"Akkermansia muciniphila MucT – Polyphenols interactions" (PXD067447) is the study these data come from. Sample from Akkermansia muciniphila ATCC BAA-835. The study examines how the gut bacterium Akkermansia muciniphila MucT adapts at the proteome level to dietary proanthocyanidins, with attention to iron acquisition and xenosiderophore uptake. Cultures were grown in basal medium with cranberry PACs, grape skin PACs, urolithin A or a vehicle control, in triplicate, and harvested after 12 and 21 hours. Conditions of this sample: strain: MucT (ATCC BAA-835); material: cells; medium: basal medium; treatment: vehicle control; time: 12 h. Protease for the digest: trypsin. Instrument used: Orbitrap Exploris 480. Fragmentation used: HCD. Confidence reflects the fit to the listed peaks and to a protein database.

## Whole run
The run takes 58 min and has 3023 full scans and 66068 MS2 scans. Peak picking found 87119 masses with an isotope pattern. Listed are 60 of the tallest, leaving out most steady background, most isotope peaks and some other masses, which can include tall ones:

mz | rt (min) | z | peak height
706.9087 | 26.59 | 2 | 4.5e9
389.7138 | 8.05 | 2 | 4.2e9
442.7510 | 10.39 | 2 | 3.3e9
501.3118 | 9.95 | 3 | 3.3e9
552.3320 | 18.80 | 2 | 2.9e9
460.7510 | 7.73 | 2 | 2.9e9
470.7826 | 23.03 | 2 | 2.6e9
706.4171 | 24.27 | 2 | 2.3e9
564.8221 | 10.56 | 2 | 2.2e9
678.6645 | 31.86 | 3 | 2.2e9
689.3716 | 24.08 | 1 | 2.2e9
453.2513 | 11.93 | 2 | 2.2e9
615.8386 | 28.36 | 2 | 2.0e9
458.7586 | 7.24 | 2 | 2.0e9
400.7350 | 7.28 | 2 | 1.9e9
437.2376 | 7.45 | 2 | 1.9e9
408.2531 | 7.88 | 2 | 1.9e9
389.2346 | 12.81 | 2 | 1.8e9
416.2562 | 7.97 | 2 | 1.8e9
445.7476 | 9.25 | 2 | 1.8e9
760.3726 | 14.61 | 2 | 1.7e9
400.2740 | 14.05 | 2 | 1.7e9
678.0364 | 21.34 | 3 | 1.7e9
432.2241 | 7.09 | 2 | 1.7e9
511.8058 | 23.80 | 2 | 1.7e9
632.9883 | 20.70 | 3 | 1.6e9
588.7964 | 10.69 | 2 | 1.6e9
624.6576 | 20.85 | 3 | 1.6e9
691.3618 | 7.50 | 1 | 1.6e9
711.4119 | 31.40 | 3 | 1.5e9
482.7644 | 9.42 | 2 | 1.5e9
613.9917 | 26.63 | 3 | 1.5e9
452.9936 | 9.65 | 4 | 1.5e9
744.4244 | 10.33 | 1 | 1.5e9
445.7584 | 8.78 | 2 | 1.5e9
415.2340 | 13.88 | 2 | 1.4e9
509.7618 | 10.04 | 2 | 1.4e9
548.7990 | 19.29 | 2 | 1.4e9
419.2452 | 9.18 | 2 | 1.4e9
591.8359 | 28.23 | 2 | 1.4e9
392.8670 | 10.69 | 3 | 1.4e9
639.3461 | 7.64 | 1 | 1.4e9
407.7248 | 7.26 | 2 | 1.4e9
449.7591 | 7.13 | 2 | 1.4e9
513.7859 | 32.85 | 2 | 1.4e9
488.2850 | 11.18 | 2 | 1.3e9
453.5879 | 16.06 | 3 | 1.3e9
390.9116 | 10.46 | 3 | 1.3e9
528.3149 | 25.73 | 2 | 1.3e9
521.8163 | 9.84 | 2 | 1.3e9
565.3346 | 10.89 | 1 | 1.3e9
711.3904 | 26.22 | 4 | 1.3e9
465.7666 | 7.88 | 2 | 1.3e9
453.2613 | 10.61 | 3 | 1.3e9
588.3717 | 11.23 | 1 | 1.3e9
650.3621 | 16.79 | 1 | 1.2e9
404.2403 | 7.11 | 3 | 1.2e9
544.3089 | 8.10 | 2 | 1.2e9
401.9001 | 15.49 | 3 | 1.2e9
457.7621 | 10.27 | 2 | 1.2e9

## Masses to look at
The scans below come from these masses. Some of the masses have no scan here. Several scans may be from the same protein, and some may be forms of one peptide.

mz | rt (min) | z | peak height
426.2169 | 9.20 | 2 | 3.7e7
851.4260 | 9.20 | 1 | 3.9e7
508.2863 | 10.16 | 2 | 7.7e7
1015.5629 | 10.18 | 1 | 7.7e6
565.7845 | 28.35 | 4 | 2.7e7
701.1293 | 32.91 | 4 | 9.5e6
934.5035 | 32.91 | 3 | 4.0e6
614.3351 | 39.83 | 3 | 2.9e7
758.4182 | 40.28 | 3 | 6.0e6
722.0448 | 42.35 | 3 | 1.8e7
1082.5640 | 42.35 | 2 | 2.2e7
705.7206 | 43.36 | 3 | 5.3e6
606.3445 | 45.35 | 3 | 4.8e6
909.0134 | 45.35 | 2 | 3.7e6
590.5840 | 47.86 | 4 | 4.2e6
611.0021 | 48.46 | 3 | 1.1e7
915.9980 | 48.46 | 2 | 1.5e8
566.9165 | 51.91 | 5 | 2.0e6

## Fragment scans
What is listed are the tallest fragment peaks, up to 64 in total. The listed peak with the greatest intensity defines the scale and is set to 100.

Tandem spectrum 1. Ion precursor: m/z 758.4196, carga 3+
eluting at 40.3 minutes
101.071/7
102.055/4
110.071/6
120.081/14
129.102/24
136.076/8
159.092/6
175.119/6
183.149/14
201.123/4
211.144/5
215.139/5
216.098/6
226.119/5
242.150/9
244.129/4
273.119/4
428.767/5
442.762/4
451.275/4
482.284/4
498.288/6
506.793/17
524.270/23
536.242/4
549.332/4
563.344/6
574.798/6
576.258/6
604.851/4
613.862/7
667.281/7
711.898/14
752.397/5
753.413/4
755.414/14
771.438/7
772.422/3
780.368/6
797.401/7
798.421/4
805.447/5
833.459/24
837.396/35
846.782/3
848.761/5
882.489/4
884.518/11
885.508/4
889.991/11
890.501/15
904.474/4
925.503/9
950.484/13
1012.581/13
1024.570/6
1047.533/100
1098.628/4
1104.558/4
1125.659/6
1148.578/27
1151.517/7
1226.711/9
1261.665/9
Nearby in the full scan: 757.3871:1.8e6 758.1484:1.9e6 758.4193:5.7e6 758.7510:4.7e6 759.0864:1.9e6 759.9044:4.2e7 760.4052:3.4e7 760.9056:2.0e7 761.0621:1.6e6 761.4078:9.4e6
Assigned peaks: [(101.071, "immonium Q"), (102.055, "immonium E"), (175.119, "y1"), (183.149, "PI-CO internal"), (211.144, "PI internal"), (215.139, "IT internal"), (226.119, "b2-H2O"), (242.150, "LQ internal"), (244.129, "b2"), (442.762, "b8 2+"), (506.793, "b9 2+"), (524.270, "y9 2+"), (536.242, "y4"), (574.798, "y10 2+"), (604.851, "b11-H2O 2+"), (613.862, "b11 2+"), (667.281, "y5"), (771.438, "b7"), (780.368, "y6"), (837.396, "y7"), (884.518, "b8"), (925.503, "b17-NH3 2+"), (950.484, "y8"), (1012.581, "b9"), (1047.533, "y9"), (1125.659, "b10"), (1148.578, "y10"), (1226.711, "b11"), (1261.665, "y11")]
Putative peptide: DKAKTQVLQITPIGLMEMTR
Estimated confidence: near certain, 99%
Source protein: Ribonuclease G (CXT95_07450, A0A2N8I1Y1)

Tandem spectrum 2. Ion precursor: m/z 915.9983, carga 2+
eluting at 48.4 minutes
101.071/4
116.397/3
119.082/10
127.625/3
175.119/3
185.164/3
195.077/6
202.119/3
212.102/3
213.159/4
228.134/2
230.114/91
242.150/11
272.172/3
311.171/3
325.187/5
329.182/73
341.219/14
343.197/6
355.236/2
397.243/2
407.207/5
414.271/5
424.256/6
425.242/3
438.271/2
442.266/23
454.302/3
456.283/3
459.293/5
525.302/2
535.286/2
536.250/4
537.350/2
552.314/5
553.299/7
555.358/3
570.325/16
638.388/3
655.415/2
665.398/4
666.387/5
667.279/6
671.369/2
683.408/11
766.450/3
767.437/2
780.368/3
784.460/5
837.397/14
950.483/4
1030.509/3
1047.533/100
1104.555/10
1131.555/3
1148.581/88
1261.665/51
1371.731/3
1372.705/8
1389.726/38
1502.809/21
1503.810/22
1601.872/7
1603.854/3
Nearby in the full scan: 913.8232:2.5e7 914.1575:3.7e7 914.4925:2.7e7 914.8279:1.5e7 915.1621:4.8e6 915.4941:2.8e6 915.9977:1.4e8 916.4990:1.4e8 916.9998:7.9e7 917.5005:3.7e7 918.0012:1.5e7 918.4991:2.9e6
Compared with scan 1, the neutral mass is about 442.25 Da lighter. The peaks in common include scan 1's y1, y4, y6, y7, y8, y9, y10 and y11. Shifted by that mass: scan 1's b7 to 329.182 (b3 here), b8 to 442.266 (b4 here), b9 to 570.325 (b5 here), b10 to 683.408 (b6 here), b11 to 784.460 (b7 here).
Assigned peaks: [(101.071, "immonium Q"), (175.119, "y1"), (185.164, "VL-CO internal"), (202.119, "a2"), (212.102, "b2-H2O"), (213.159, "VL internal"), (228.134, "QV internal"), (230.114, "b2"), (242.150, "LQ internal"), (311.171, "b3-H2O"), (325.187, "QIT-H2O internal"), (329.182, "b3"), (341.219, "QVL internal"), (343.197, "QIT internal"), (355.236, "LQI internal"), (407.207, "y3"), (414.271, "a4"), (424.256, "b4-H2O"), (425.242, "b4-NH3"), (442.266, "b4"), (454.302, "VLQI internal"), (456.283, "LQIT internal"), (536.250, "y4"), (552.314, "b5-H2O"), (553.299, "b5-NH3"), (570.325, "b5"), (655.415, "a6"), (665.398, "b6-H2O"), (666.387, "b6-NH3"), (683.408, "b6"), (766.450, "b7-H2O"), (767.437, "b7-NH3"), (780.368, "y6"), (784.460, "b7"), (837.397, "y7"), (950.483, "y8"), (1030.509, "y9-NH3"), (1047.533, "y9"), (1131.555, "y10-NH3"), (1148.581, "y10"), (1261.665, "y11"), (1372.705, "y12-NH3"), (1389.726, "y12"), (1502.809, "y13"), (1503.810, "y13 isotope"), (1601.872, "y14")]
Putative peptide: TQVLQITPIGLMEMTR
Estimated confidence: near certain, 99%
Source protein: Ribonuclease G (CXT95_07450, A0A2N8I1Y1)

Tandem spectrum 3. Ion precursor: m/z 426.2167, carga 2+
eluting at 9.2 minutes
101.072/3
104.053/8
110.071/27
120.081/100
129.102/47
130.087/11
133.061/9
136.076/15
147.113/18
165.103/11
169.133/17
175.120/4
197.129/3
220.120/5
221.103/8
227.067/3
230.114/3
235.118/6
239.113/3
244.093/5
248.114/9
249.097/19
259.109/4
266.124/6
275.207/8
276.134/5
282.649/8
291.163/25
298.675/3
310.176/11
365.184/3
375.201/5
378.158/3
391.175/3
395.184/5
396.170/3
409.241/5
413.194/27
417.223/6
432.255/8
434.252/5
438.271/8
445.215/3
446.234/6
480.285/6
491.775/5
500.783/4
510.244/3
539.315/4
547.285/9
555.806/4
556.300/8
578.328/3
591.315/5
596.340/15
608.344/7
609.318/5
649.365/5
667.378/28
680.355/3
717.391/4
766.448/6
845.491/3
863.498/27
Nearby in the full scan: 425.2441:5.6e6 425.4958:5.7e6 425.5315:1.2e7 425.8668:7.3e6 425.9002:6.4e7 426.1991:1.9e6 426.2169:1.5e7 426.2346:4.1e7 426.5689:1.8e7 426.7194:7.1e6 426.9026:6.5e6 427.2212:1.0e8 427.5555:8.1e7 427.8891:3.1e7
Assigned peaks: [(101.072, "immonium Q"), (129.102, "y1-H2O"), (130.087, "y1-NH3"), (136.076, "immonium Y"), (147.113, "y1"), (227.067, "b2-NH3"), (244.093, "b2"), (310.176, "y2"), (409.241, "y3"), (480.285, "y4"), (591.315, "y5-NH3"), (608.344, "y5")]
Putative peptide: DQQAVYK
Estimated confidence: very likely, 90%
Source protein: Ribonuclease G (CXT95_07450, A0A2N8I1Y1)
Probably co-isolated: FQHPVAGTYKK, charge 3, m/z 425.90; its peaks: y2 275.207, b2 276.134, b3 413.194, y3 438.271, b4 510.244, y4 539.315, y5 596.340, b5 609.318, y6 667.378, b6 680.355, y7 766.448, y8 863.498

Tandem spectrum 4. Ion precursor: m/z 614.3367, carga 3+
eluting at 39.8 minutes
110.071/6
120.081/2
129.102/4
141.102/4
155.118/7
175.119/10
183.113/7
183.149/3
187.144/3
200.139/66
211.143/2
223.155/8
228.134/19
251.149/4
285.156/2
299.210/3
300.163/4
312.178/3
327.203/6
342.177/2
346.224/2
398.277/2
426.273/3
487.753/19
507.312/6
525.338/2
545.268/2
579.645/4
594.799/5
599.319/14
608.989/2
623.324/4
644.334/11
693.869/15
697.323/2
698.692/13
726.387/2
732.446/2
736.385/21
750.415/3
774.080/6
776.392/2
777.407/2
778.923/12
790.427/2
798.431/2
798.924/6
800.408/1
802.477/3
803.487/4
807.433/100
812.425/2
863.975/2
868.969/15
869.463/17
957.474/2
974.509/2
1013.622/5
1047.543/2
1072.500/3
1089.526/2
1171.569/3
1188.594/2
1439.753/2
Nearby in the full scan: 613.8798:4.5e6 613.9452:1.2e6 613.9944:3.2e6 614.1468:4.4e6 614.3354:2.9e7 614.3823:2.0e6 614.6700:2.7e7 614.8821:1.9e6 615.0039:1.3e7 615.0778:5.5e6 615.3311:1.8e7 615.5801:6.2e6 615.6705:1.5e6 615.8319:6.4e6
Assigned peaks: [(110.071, "immonium H"), (120.081, "immonium F"), (175.119, "y1"), (200.139, "a2"), (228.134, "b2"), (285.156, "b3"), (300.163, "y4 2+"), (312.178, "y2"), (327.203, "GGLV internal"), (342.177, "b4"), (487.753, "y7 2+"), (545.268, "y8 2+"), (594.799, "y9 2+"), (599.319, "y4"), (644.334, "y10 2+"), (693.869, "y11 2+"), (697.323, "y5-NH3"), (750.415, "y12 2+"), (778.923, "y13 2+"), (798.431, "y14-H2O 2+"), (798.924, "y14-NH3 2+"), (807.433, "y14 2+"), (863.975, "y15 2+"), (957.474, "y7-NH3"), (1072.500, "y8-NH3"), (1089.526, "y8"), (1171.569, "y9-NH3"), (1188.594, "y9")]
Putative peptide: NIGGLVVVDFIDMRHR
Estimated confidence: near certain, 99%
Source protein: Ribonuclease G (CXT95_07450, A0A2N8I1Y1)

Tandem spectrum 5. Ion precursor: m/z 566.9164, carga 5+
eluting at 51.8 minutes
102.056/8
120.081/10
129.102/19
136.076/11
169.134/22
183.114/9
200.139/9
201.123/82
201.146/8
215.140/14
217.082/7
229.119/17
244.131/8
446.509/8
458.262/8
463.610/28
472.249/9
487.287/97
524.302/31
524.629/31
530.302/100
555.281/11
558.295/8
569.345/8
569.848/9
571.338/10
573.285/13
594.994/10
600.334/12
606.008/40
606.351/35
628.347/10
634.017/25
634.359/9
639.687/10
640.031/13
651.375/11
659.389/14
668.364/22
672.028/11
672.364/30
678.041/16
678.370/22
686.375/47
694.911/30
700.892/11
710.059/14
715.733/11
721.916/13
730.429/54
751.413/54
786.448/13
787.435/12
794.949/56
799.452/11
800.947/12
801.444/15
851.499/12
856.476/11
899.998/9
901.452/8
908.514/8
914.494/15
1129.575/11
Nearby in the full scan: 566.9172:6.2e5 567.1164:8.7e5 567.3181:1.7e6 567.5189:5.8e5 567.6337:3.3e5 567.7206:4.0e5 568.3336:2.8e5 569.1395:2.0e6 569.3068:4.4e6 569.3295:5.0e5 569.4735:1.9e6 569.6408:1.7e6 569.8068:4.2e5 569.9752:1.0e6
Assigned peaks: [(102.056, "immonium E"), (136.076, "immonium Y"), (201.123, "a2"), (215.140, "TI internal"), (217.082, "DT internal"), (229.119, "b2"), (244.131, "DK internal"), (458.262, "LDKT internal"), (463.610, "y11 3+"), (472.249, "b4"), (487.287, "y12 3+"), (530.302, "y13 3+"), (555.281, "b5-H2O"), (569.345, "y9-NH3 2+"), (569.848, "y9-NH3 2+ isotope"), (573.285, "b5"), (606.008, "y15 3+"), (639.687, "y16 3+"), (659.389, "y10 2+"), (668.364, "b6-H2O"), (678.041, "y17 3+"), (678.370, "y17 3+ isotope"), (686.375, "b6"), (694.911, "y11 2+"), (715.733, "y18 3+"), (721.916, "y12-NH3 2+"), (730.429, "y12 2+"), (786.448, "y13-NH3 2+"), (794.949, "y13 2+"), (799.452, "b7"), (851.499, "y14 2+"), (899.998, "y15-NH3 2+"), (908.514, "y15 2+"), (914.494, "b8"), (1129.575, "b10")]
Putative peptide: DLDKTILDTNLEAAYEIARQLRLR
Estimated confidence: near certain, 99%
Source protein: Ribonuclease G (CXT95_07450, A0A2N8I1Y1)

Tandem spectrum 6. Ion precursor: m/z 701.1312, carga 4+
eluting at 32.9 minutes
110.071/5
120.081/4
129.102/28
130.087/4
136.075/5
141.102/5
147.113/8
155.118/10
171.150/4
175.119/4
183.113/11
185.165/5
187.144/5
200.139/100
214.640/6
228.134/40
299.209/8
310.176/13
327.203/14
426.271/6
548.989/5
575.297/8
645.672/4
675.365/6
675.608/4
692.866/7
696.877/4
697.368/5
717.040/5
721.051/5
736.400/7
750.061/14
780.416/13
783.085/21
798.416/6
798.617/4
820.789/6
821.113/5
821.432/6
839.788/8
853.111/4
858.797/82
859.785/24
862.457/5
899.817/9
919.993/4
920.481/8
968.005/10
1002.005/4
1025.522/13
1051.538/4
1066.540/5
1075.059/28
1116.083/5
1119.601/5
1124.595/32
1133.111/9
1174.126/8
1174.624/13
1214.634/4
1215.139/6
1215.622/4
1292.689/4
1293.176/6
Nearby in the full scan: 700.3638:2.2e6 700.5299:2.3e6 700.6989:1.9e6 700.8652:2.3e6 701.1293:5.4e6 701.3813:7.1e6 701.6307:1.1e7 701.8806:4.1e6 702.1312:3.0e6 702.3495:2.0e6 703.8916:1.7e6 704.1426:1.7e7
Compared with scan 4, this peptide measures about 960.51 Da heavier. Shared peaks include that scan's b2. Shifted by that mass, divided by the ion's charge: scan 4's y4 2+ to 780.416 (y12 2+ here), y7 2+ to 968.005 (y15 2+ here), y8 2+ to 1025.522 (y16 2+ here), y9 2+ to 1075.059 (y17 2+ here), y10 2+ to 1124.595 (y18 2+ here).
Assigned peaks: [(110.071, "immonium H"), (120.081, "immonium F"), (129.102, "y1-H2O"), (130.087, "y1-NH3"), (136.075, "immonium Y"), (147.113, "y1"), (200.139, "a2"), (228.134, "b2"), (310.176, "y2"), (327.203, "GGLV internal"), (645.672, "y15 3+"), (696.877, "precursor-NH3 4+"), (717.040, "y17 3+"), (736.400, "y6"), (750.061, "y18 3+"), (780.416, "y12 2+"), (783.085, "y19 3+"), (798.416, "b21 3+"), (820.789, "y20 3+"), (839.788, "y21 3+"), (858.797, "y22 3+"), (968.005, "y15 2+"), (1025.522, "y16 2+"), (1066.540, "y17-NH3 2+"), (1075.059, "y17 2+"), (1116.083, "y18-NH3 2+"), (1124.595, "y18 2+"), (1174.126, "y19 2+"), (1174.624, "y19 2+ isotope")]
Putative peptide: NIGGLVVVDFIDMRHRKDQQAVYK
Estimated confidence: near certain, 99%
Source protein: Ribonuclease G (CXT95_07450, A0A2N8I1Y1)

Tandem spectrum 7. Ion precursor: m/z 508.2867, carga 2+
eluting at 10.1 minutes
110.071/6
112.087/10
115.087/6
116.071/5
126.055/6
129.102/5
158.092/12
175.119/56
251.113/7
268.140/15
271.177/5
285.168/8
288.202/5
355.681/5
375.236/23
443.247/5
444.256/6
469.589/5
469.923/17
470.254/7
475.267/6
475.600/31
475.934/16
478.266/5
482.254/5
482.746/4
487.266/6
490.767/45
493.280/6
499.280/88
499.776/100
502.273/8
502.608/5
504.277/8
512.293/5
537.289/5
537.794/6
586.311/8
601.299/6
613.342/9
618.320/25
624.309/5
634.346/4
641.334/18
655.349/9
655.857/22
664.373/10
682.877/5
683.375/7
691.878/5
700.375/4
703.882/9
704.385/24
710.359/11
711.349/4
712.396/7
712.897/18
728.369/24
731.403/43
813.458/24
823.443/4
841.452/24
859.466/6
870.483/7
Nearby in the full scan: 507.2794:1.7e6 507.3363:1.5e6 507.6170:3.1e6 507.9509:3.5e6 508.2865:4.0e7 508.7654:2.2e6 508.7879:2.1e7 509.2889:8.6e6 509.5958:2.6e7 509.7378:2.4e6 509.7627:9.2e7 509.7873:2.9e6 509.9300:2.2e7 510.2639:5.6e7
Assigned peaks: [(112.087, "immonium R-NH3"), (158.092, "y1-NH3"), (175.119, "y1"), (268.140, "b2-NH3"), (271.177, "y2-NH3"), (285.168, "b2"), (288.202, "y2"), (355.681, "b6-H2O 2+"), (375.236, "y3"), (444.256, "y7 2+"), (499.280, "precursor-H2O 2+"), (499.776, "precursor-NH3 2+"), (504.277, "y4"), (512.293, "b4"), (601.299, "y5-NH3"), (613.342, "a5"), (618.320, "y5"), (624.309, "b5-NH3"), (641.334, "b5"), (700.375, "a6"), (710.359, "b6-H2O"), (728.369, "b6"), (731.403, "y6"), (813.458, "a7"), (823.443, "b7-H2O"), (841.452, "b7"), (870.483, "y7-NH3")]
Putative peptide: QRLNESLR
Estimated confidence: near certain, 99%
Source protein: Ribonuclease G (CXT95_07450, A0A2N8I1Y1)

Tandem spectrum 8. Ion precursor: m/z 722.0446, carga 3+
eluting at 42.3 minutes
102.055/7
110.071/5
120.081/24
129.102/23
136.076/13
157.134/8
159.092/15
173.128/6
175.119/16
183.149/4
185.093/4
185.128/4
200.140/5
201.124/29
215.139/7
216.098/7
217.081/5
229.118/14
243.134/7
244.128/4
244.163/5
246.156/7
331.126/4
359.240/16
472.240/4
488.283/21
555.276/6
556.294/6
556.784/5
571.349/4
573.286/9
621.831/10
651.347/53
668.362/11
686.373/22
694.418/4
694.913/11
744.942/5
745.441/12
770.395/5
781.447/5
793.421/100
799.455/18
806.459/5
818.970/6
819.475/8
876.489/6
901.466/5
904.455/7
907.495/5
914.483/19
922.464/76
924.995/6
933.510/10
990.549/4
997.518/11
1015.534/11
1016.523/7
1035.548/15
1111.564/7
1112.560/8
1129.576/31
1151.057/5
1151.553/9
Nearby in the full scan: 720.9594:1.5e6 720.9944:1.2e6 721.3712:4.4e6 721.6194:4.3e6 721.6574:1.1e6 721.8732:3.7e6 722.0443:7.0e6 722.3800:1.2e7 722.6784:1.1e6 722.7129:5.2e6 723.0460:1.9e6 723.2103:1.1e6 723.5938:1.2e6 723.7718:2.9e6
Against scan 5, the neutral mass is about 666.43 Da lighter. Recurring here: that scan's b2, b4, b5, b6, b7, b8 and b10.
Assigned peaks: [(102.055, "immonium E"), (136.076, "immonium Y"), (157.134, "IA-CO internal"), (175.119, "y1"), (185.128, "IA internal"), (201.124, "a2"), (215.139, "TI internal"), (216.098, "TN internal"), (217.081, "DT internal"), (229.118, "b2"), (243.134, "LE internal"), (244.128, "DK internal"), (246.156, "y2"), (331.126, "DTN internal"), (359.240, "y3"), (472.240, "b4"), (488.283, "y4"), (555.276, "b5-H2O"), (573.286, "b5"), (621.831, "b11 2+"), (651.347, "y5"), (668.362, "b6-H2O"), (686.373, "b6"), (781.447, "b7-H2O"), (793.421, "y7"), (799.455, "b7"), (904.455, "y8-H2O"), (914.483, "b8"), (922.464, "y8"), (997.518, "b9-H2O"), (1015.534, "b9"), (1035.548, "y9"), (1111.564, "b10-H2O"), (1112.560, "b10-H2O isotope"), (1129.576, "b10")]
Putative peptide: DLDKTILDTNLEAAYEIAR
Estimated confidence: near certain, 99%
Source protein: Ribonuclease G (CXT95_07450, A0A2N8I1Y1)

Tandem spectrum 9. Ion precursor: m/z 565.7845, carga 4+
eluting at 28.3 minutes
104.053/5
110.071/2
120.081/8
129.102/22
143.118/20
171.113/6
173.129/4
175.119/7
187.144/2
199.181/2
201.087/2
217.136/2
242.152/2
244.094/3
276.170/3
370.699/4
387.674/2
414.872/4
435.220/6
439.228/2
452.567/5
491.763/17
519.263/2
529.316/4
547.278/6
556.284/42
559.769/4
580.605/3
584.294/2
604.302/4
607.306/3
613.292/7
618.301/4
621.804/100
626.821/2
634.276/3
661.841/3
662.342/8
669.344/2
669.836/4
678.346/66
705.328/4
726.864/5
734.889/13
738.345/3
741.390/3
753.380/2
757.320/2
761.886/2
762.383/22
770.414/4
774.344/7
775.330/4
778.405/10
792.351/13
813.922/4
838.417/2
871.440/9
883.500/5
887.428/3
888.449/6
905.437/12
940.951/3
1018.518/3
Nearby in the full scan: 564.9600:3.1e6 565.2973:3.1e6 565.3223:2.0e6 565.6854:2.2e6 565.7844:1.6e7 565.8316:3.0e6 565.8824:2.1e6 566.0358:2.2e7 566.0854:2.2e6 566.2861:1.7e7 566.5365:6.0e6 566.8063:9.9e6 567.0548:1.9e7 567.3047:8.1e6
Assigned peaks: [(104.053, "immonium M"), (110.071, "immonium H"), (120.081, "immonium F"), (175.119, "y1"), (244.094, "NE internal"), (276.170, "b2"), (370.699, "y6 2+"), (387.674, "b7-H2O 2+"), (414.872, "y10 3+"), (435.220, "y7 2+"), (452.567, "y11 3+"), (491.763, "y8 2+"), (547.278, "y9-H2O 2+"), (556.284, "y9 2+"), (584.294, "y5"), (613.292, "y10-NH3 2+"), (621.804, "y10 2+"), (669.344, "y11-H2O 2+"), (669.836, "y11-NH3 2+"), (678.346, "y11 2+"), (705.328, "b6"), (734.889, "y12 2+"), (774.344, "b7-H2O"), (775.330, "b7-NH3"), (778.405, "y13 2+"), (792.351, "b7"), (813.922, "y14 2+"), (871.440, "y15 2+"), (887.428, "b8-H2O"), (905.437, "b8"), (1018.518, "b9")]
Putative peptide: FKNEDASLLMELERQHSGR
Estimated confidence: near certain, 98%
Source protein: Ribonuclease G (CXT95_07450, A0A2N8I1Y1)

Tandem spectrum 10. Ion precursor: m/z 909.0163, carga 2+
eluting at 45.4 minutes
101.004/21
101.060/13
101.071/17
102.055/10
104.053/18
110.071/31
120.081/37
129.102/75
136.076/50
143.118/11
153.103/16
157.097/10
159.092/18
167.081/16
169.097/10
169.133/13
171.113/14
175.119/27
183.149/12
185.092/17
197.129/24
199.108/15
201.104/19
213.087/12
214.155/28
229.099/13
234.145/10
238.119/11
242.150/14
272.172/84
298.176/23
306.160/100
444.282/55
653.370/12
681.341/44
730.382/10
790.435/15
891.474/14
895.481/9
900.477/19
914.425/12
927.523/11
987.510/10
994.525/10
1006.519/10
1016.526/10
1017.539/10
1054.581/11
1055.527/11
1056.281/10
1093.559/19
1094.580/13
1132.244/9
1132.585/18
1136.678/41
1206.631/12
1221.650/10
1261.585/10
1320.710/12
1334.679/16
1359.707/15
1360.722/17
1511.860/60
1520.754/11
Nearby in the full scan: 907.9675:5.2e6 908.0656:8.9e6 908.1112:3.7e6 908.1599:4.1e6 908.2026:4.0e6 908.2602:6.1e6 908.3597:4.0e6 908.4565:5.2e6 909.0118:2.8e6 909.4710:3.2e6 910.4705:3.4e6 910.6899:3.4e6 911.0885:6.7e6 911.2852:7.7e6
Assigned peaks: [(104.053, "immonium M"), (120.081, "immonium F"), (175.119, "y1"), (306.160, "y2"), (681.341, "y5"), (1136.678, "b11"), (1320.710, "y12"), (1511.860, "b14")]
Putative peptide: LRNIGGLVVVDFIDMR
Estimated confidence: very likely, 90%
Source protein: Ribonuclease G (CXT95_07450, A0A2N8I1Y1)

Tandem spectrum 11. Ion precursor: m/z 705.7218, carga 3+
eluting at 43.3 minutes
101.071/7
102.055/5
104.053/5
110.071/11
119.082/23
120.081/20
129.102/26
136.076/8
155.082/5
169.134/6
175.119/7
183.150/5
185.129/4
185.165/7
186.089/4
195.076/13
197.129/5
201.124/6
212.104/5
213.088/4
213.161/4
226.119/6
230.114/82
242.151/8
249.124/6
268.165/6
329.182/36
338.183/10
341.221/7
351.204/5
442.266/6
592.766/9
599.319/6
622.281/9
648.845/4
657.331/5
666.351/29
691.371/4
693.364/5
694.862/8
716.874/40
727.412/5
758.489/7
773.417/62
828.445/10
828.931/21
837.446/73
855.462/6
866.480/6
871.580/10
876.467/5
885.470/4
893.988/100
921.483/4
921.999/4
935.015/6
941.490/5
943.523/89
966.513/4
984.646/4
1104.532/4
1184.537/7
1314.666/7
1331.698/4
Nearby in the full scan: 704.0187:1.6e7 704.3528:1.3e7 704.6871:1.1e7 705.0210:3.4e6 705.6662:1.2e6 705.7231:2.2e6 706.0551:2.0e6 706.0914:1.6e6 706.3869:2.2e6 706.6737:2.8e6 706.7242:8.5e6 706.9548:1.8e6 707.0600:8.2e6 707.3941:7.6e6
Against scan 2, this peptide measures about 284.16 Da heavier. The peaks in common include that scan's b2, b3, b4 and y1. Moved by the same mass: that scan's y3 to 691.371 (y5 here), y9 to 1331.698 (y11 here).
Assigned peaks: [(101.071, "immonium Q"), (102.055, "immonium E"), (104.053, "immonium M"), (175.119, "y1"), (185.165, "VL-CO internal"), (212.104, "b2-H2O"), (213.088, "b2-NH3"), (213.161, "VL internal"), (230.114, "b2"), (242.151, "LQ internal"), (268.165, "PIG internal"), (329.182, "b3"), (341.221, "QVL internal"), (442.266, "b4"), (666.351, "y11 2+"), (691.371, "y5"), (716.874, "y12 2+"), (773.417, "y13 2+"), (828.445, "y14-H2O 2+"), (828.931, "y14-NH3 2+"), (837.446, "y14 2+"), (885.470, "y15-NH3 2+"), (893.988, "y15 2+"), (935.015, "y16-NH3 2+"), (943.523, "y16 2+"), (1104.532, "y9-NH3"), (1314.666, "y11-NH3"), (1331.698, "y11")]
Putative peptide: TQVLQITPIGLMEMTRQR
Estimated confidence: very likely, 90%
Source protein: Ribonuclease G (CXT95_07450, A0A2N8I1Y1)

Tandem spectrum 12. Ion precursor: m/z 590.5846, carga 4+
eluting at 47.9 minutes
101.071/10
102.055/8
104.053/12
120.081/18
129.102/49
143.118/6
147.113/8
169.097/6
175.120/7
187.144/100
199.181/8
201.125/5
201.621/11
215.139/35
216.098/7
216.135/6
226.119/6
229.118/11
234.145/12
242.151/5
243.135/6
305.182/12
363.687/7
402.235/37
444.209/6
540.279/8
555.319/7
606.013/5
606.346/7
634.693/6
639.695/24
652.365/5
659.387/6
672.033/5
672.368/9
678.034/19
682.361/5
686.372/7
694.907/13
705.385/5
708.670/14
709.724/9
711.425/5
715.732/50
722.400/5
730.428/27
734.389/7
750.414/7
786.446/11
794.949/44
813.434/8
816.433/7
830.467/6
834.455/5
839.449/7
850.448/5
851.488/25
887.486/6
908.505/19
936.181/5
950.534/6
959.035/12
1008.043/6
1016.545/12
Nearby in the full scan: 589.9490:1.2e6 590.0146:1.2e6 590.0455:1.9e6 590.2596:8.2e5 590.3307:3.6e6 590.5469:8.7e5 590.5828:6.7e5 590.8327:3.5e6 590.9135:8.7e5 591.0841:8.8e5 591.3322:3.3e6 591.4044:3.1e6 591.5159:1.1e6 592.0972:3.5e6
Against scan 5, the neutral mass is about 471.24 Da lighter. The peaks in common include scan 5's y12 2+, y13 2+, y14 2+, y15 2+, y15 3+, y16 3+, y17 3+ and y18 3+. Moved by the same mass: scan 5's b6 to 215.139 (b2 here).
Assigned peaks: [(101.071, "immonium Q"), (102.055, "immonium E"), (175.120, "y1"), (187.144, "a2"), (201.125, "LD-CO internal"), (215.139, "b2"), (216.098, "TN internal"), (229.118, "LD internal"), (242.151, "QL internal"), (243.135, "LE internal"), (444.209, "LDTN internal"), (606.013, "y15 3+"), (606.346, "y15 3+ isotope"), (639.695, "y16 3+"), (659.387, "y10 2+"), (678.034, "y17 3+"), (694.907, "y11 2+"), (715.732, "y18 3+"), (730.428, "y12 2+"), (786.446, "y13-NH3 2+"), (794.949, "y13 2+"), (851.488, "y14 2+"), (908.505, "y15 2+"), (950.534, "y16-NH3 2+"), (959.035, "y16 2+"), (1008.043, "y17-NH3 2+"), (1016.545, "y17 2+")]
Putative peptide: TILDTNLEAAYEIARQLRLR
Estimated confidence: near certain, 99%
Source protein: Ribonuclease G (CXT95_07450, A0A2N8I1Y1)

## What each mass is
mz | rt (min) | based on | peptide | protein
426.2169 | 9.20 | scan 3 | DQQAVYK | Ribonuclease G (A0A2N8I1Y1)
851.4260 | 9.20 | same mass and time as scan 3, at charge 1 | DQQAVYK | Ribonuclease G (A0A2N8I1Y1)
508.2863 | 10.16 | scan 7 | QRLNESLR | Ribonuclease G (A0A2N8I1Y1)
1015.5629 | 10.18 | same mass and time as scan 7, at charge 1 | QRLNESLR | Ribonuclease G (A0A2N8I1Y1)
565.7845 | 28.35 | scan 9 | FKNEDASLLMELERQHSGR | Ribonuclease G (A0A2N8I1Y1)
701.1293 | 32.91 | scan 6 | NIGGLVVVDFIDMRHRKDQQAVYK | Ribonuclease G (A0A2N8I1Y1)
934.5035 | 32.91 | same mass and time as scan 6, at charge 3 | NIGGLVVVDFIDMRHRKDQQAVYK | Ribonuclease G (A0A2N8I1Y1)
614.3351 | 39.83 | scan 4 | NIGGLVVVDFIDMRHR | Ribonuclease G (A0A2N8I1Y1)
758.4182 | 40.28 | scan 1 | DKAKTQVLQITPIGLMEMTR | Ribonuclease G (A0A2N8I1Y1)
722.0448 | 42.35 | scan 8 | DLDKTILDTNLEAAYEIAR | Ribonuclease G (A0A2N8I1Y1)
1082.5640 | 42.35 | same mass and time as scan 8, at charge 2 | DLDKTILDTNLEAAYEIAR | Ribonuclease G (A0A2N8I1Y1)
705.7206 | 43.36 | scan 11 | TQVLQITPIGLMEMTRQR | Ribonuclease G (A0A2N8I1Y1)
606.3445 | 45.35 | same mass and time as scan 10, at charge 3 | LRNIGGLVVVDFIDMR | Ribonuclease G (A0A2N8I1Y1)
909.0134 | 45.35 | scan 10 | LRNIGGLVVVDFIDMR | Ribonuclease G (A0A2N8I1Y1)
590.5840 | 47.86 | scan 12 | TILDTNLEAAYEIARQLRLR | Ribonuclease G (A0A2N8I1Y1)
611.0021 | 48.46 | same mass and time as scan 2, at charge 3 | TQVLQITPIGLMEMTR | Ribonuclease G (A0A2N8I1Y1)
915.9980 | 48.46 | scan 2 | TQVLQITPIGLMEMTR | Ribonuclease G (A0A2N8I1Y1)
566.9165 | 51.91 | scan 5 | DLDKTILDTNLEAAYEIARQLRLR | Ribonuclease G (A0A2N8I1Y1)

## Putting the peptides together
- Scans 1, 2, 3, 4, 5, 6, 7, 8, 9, 10, 11 and 12: 12 peptides of Ribonuclease G (CXT95_07450, A0A2N8I1Y1). These scans cover residues 343-390, 399-426 and 482-500 of its 531 residues.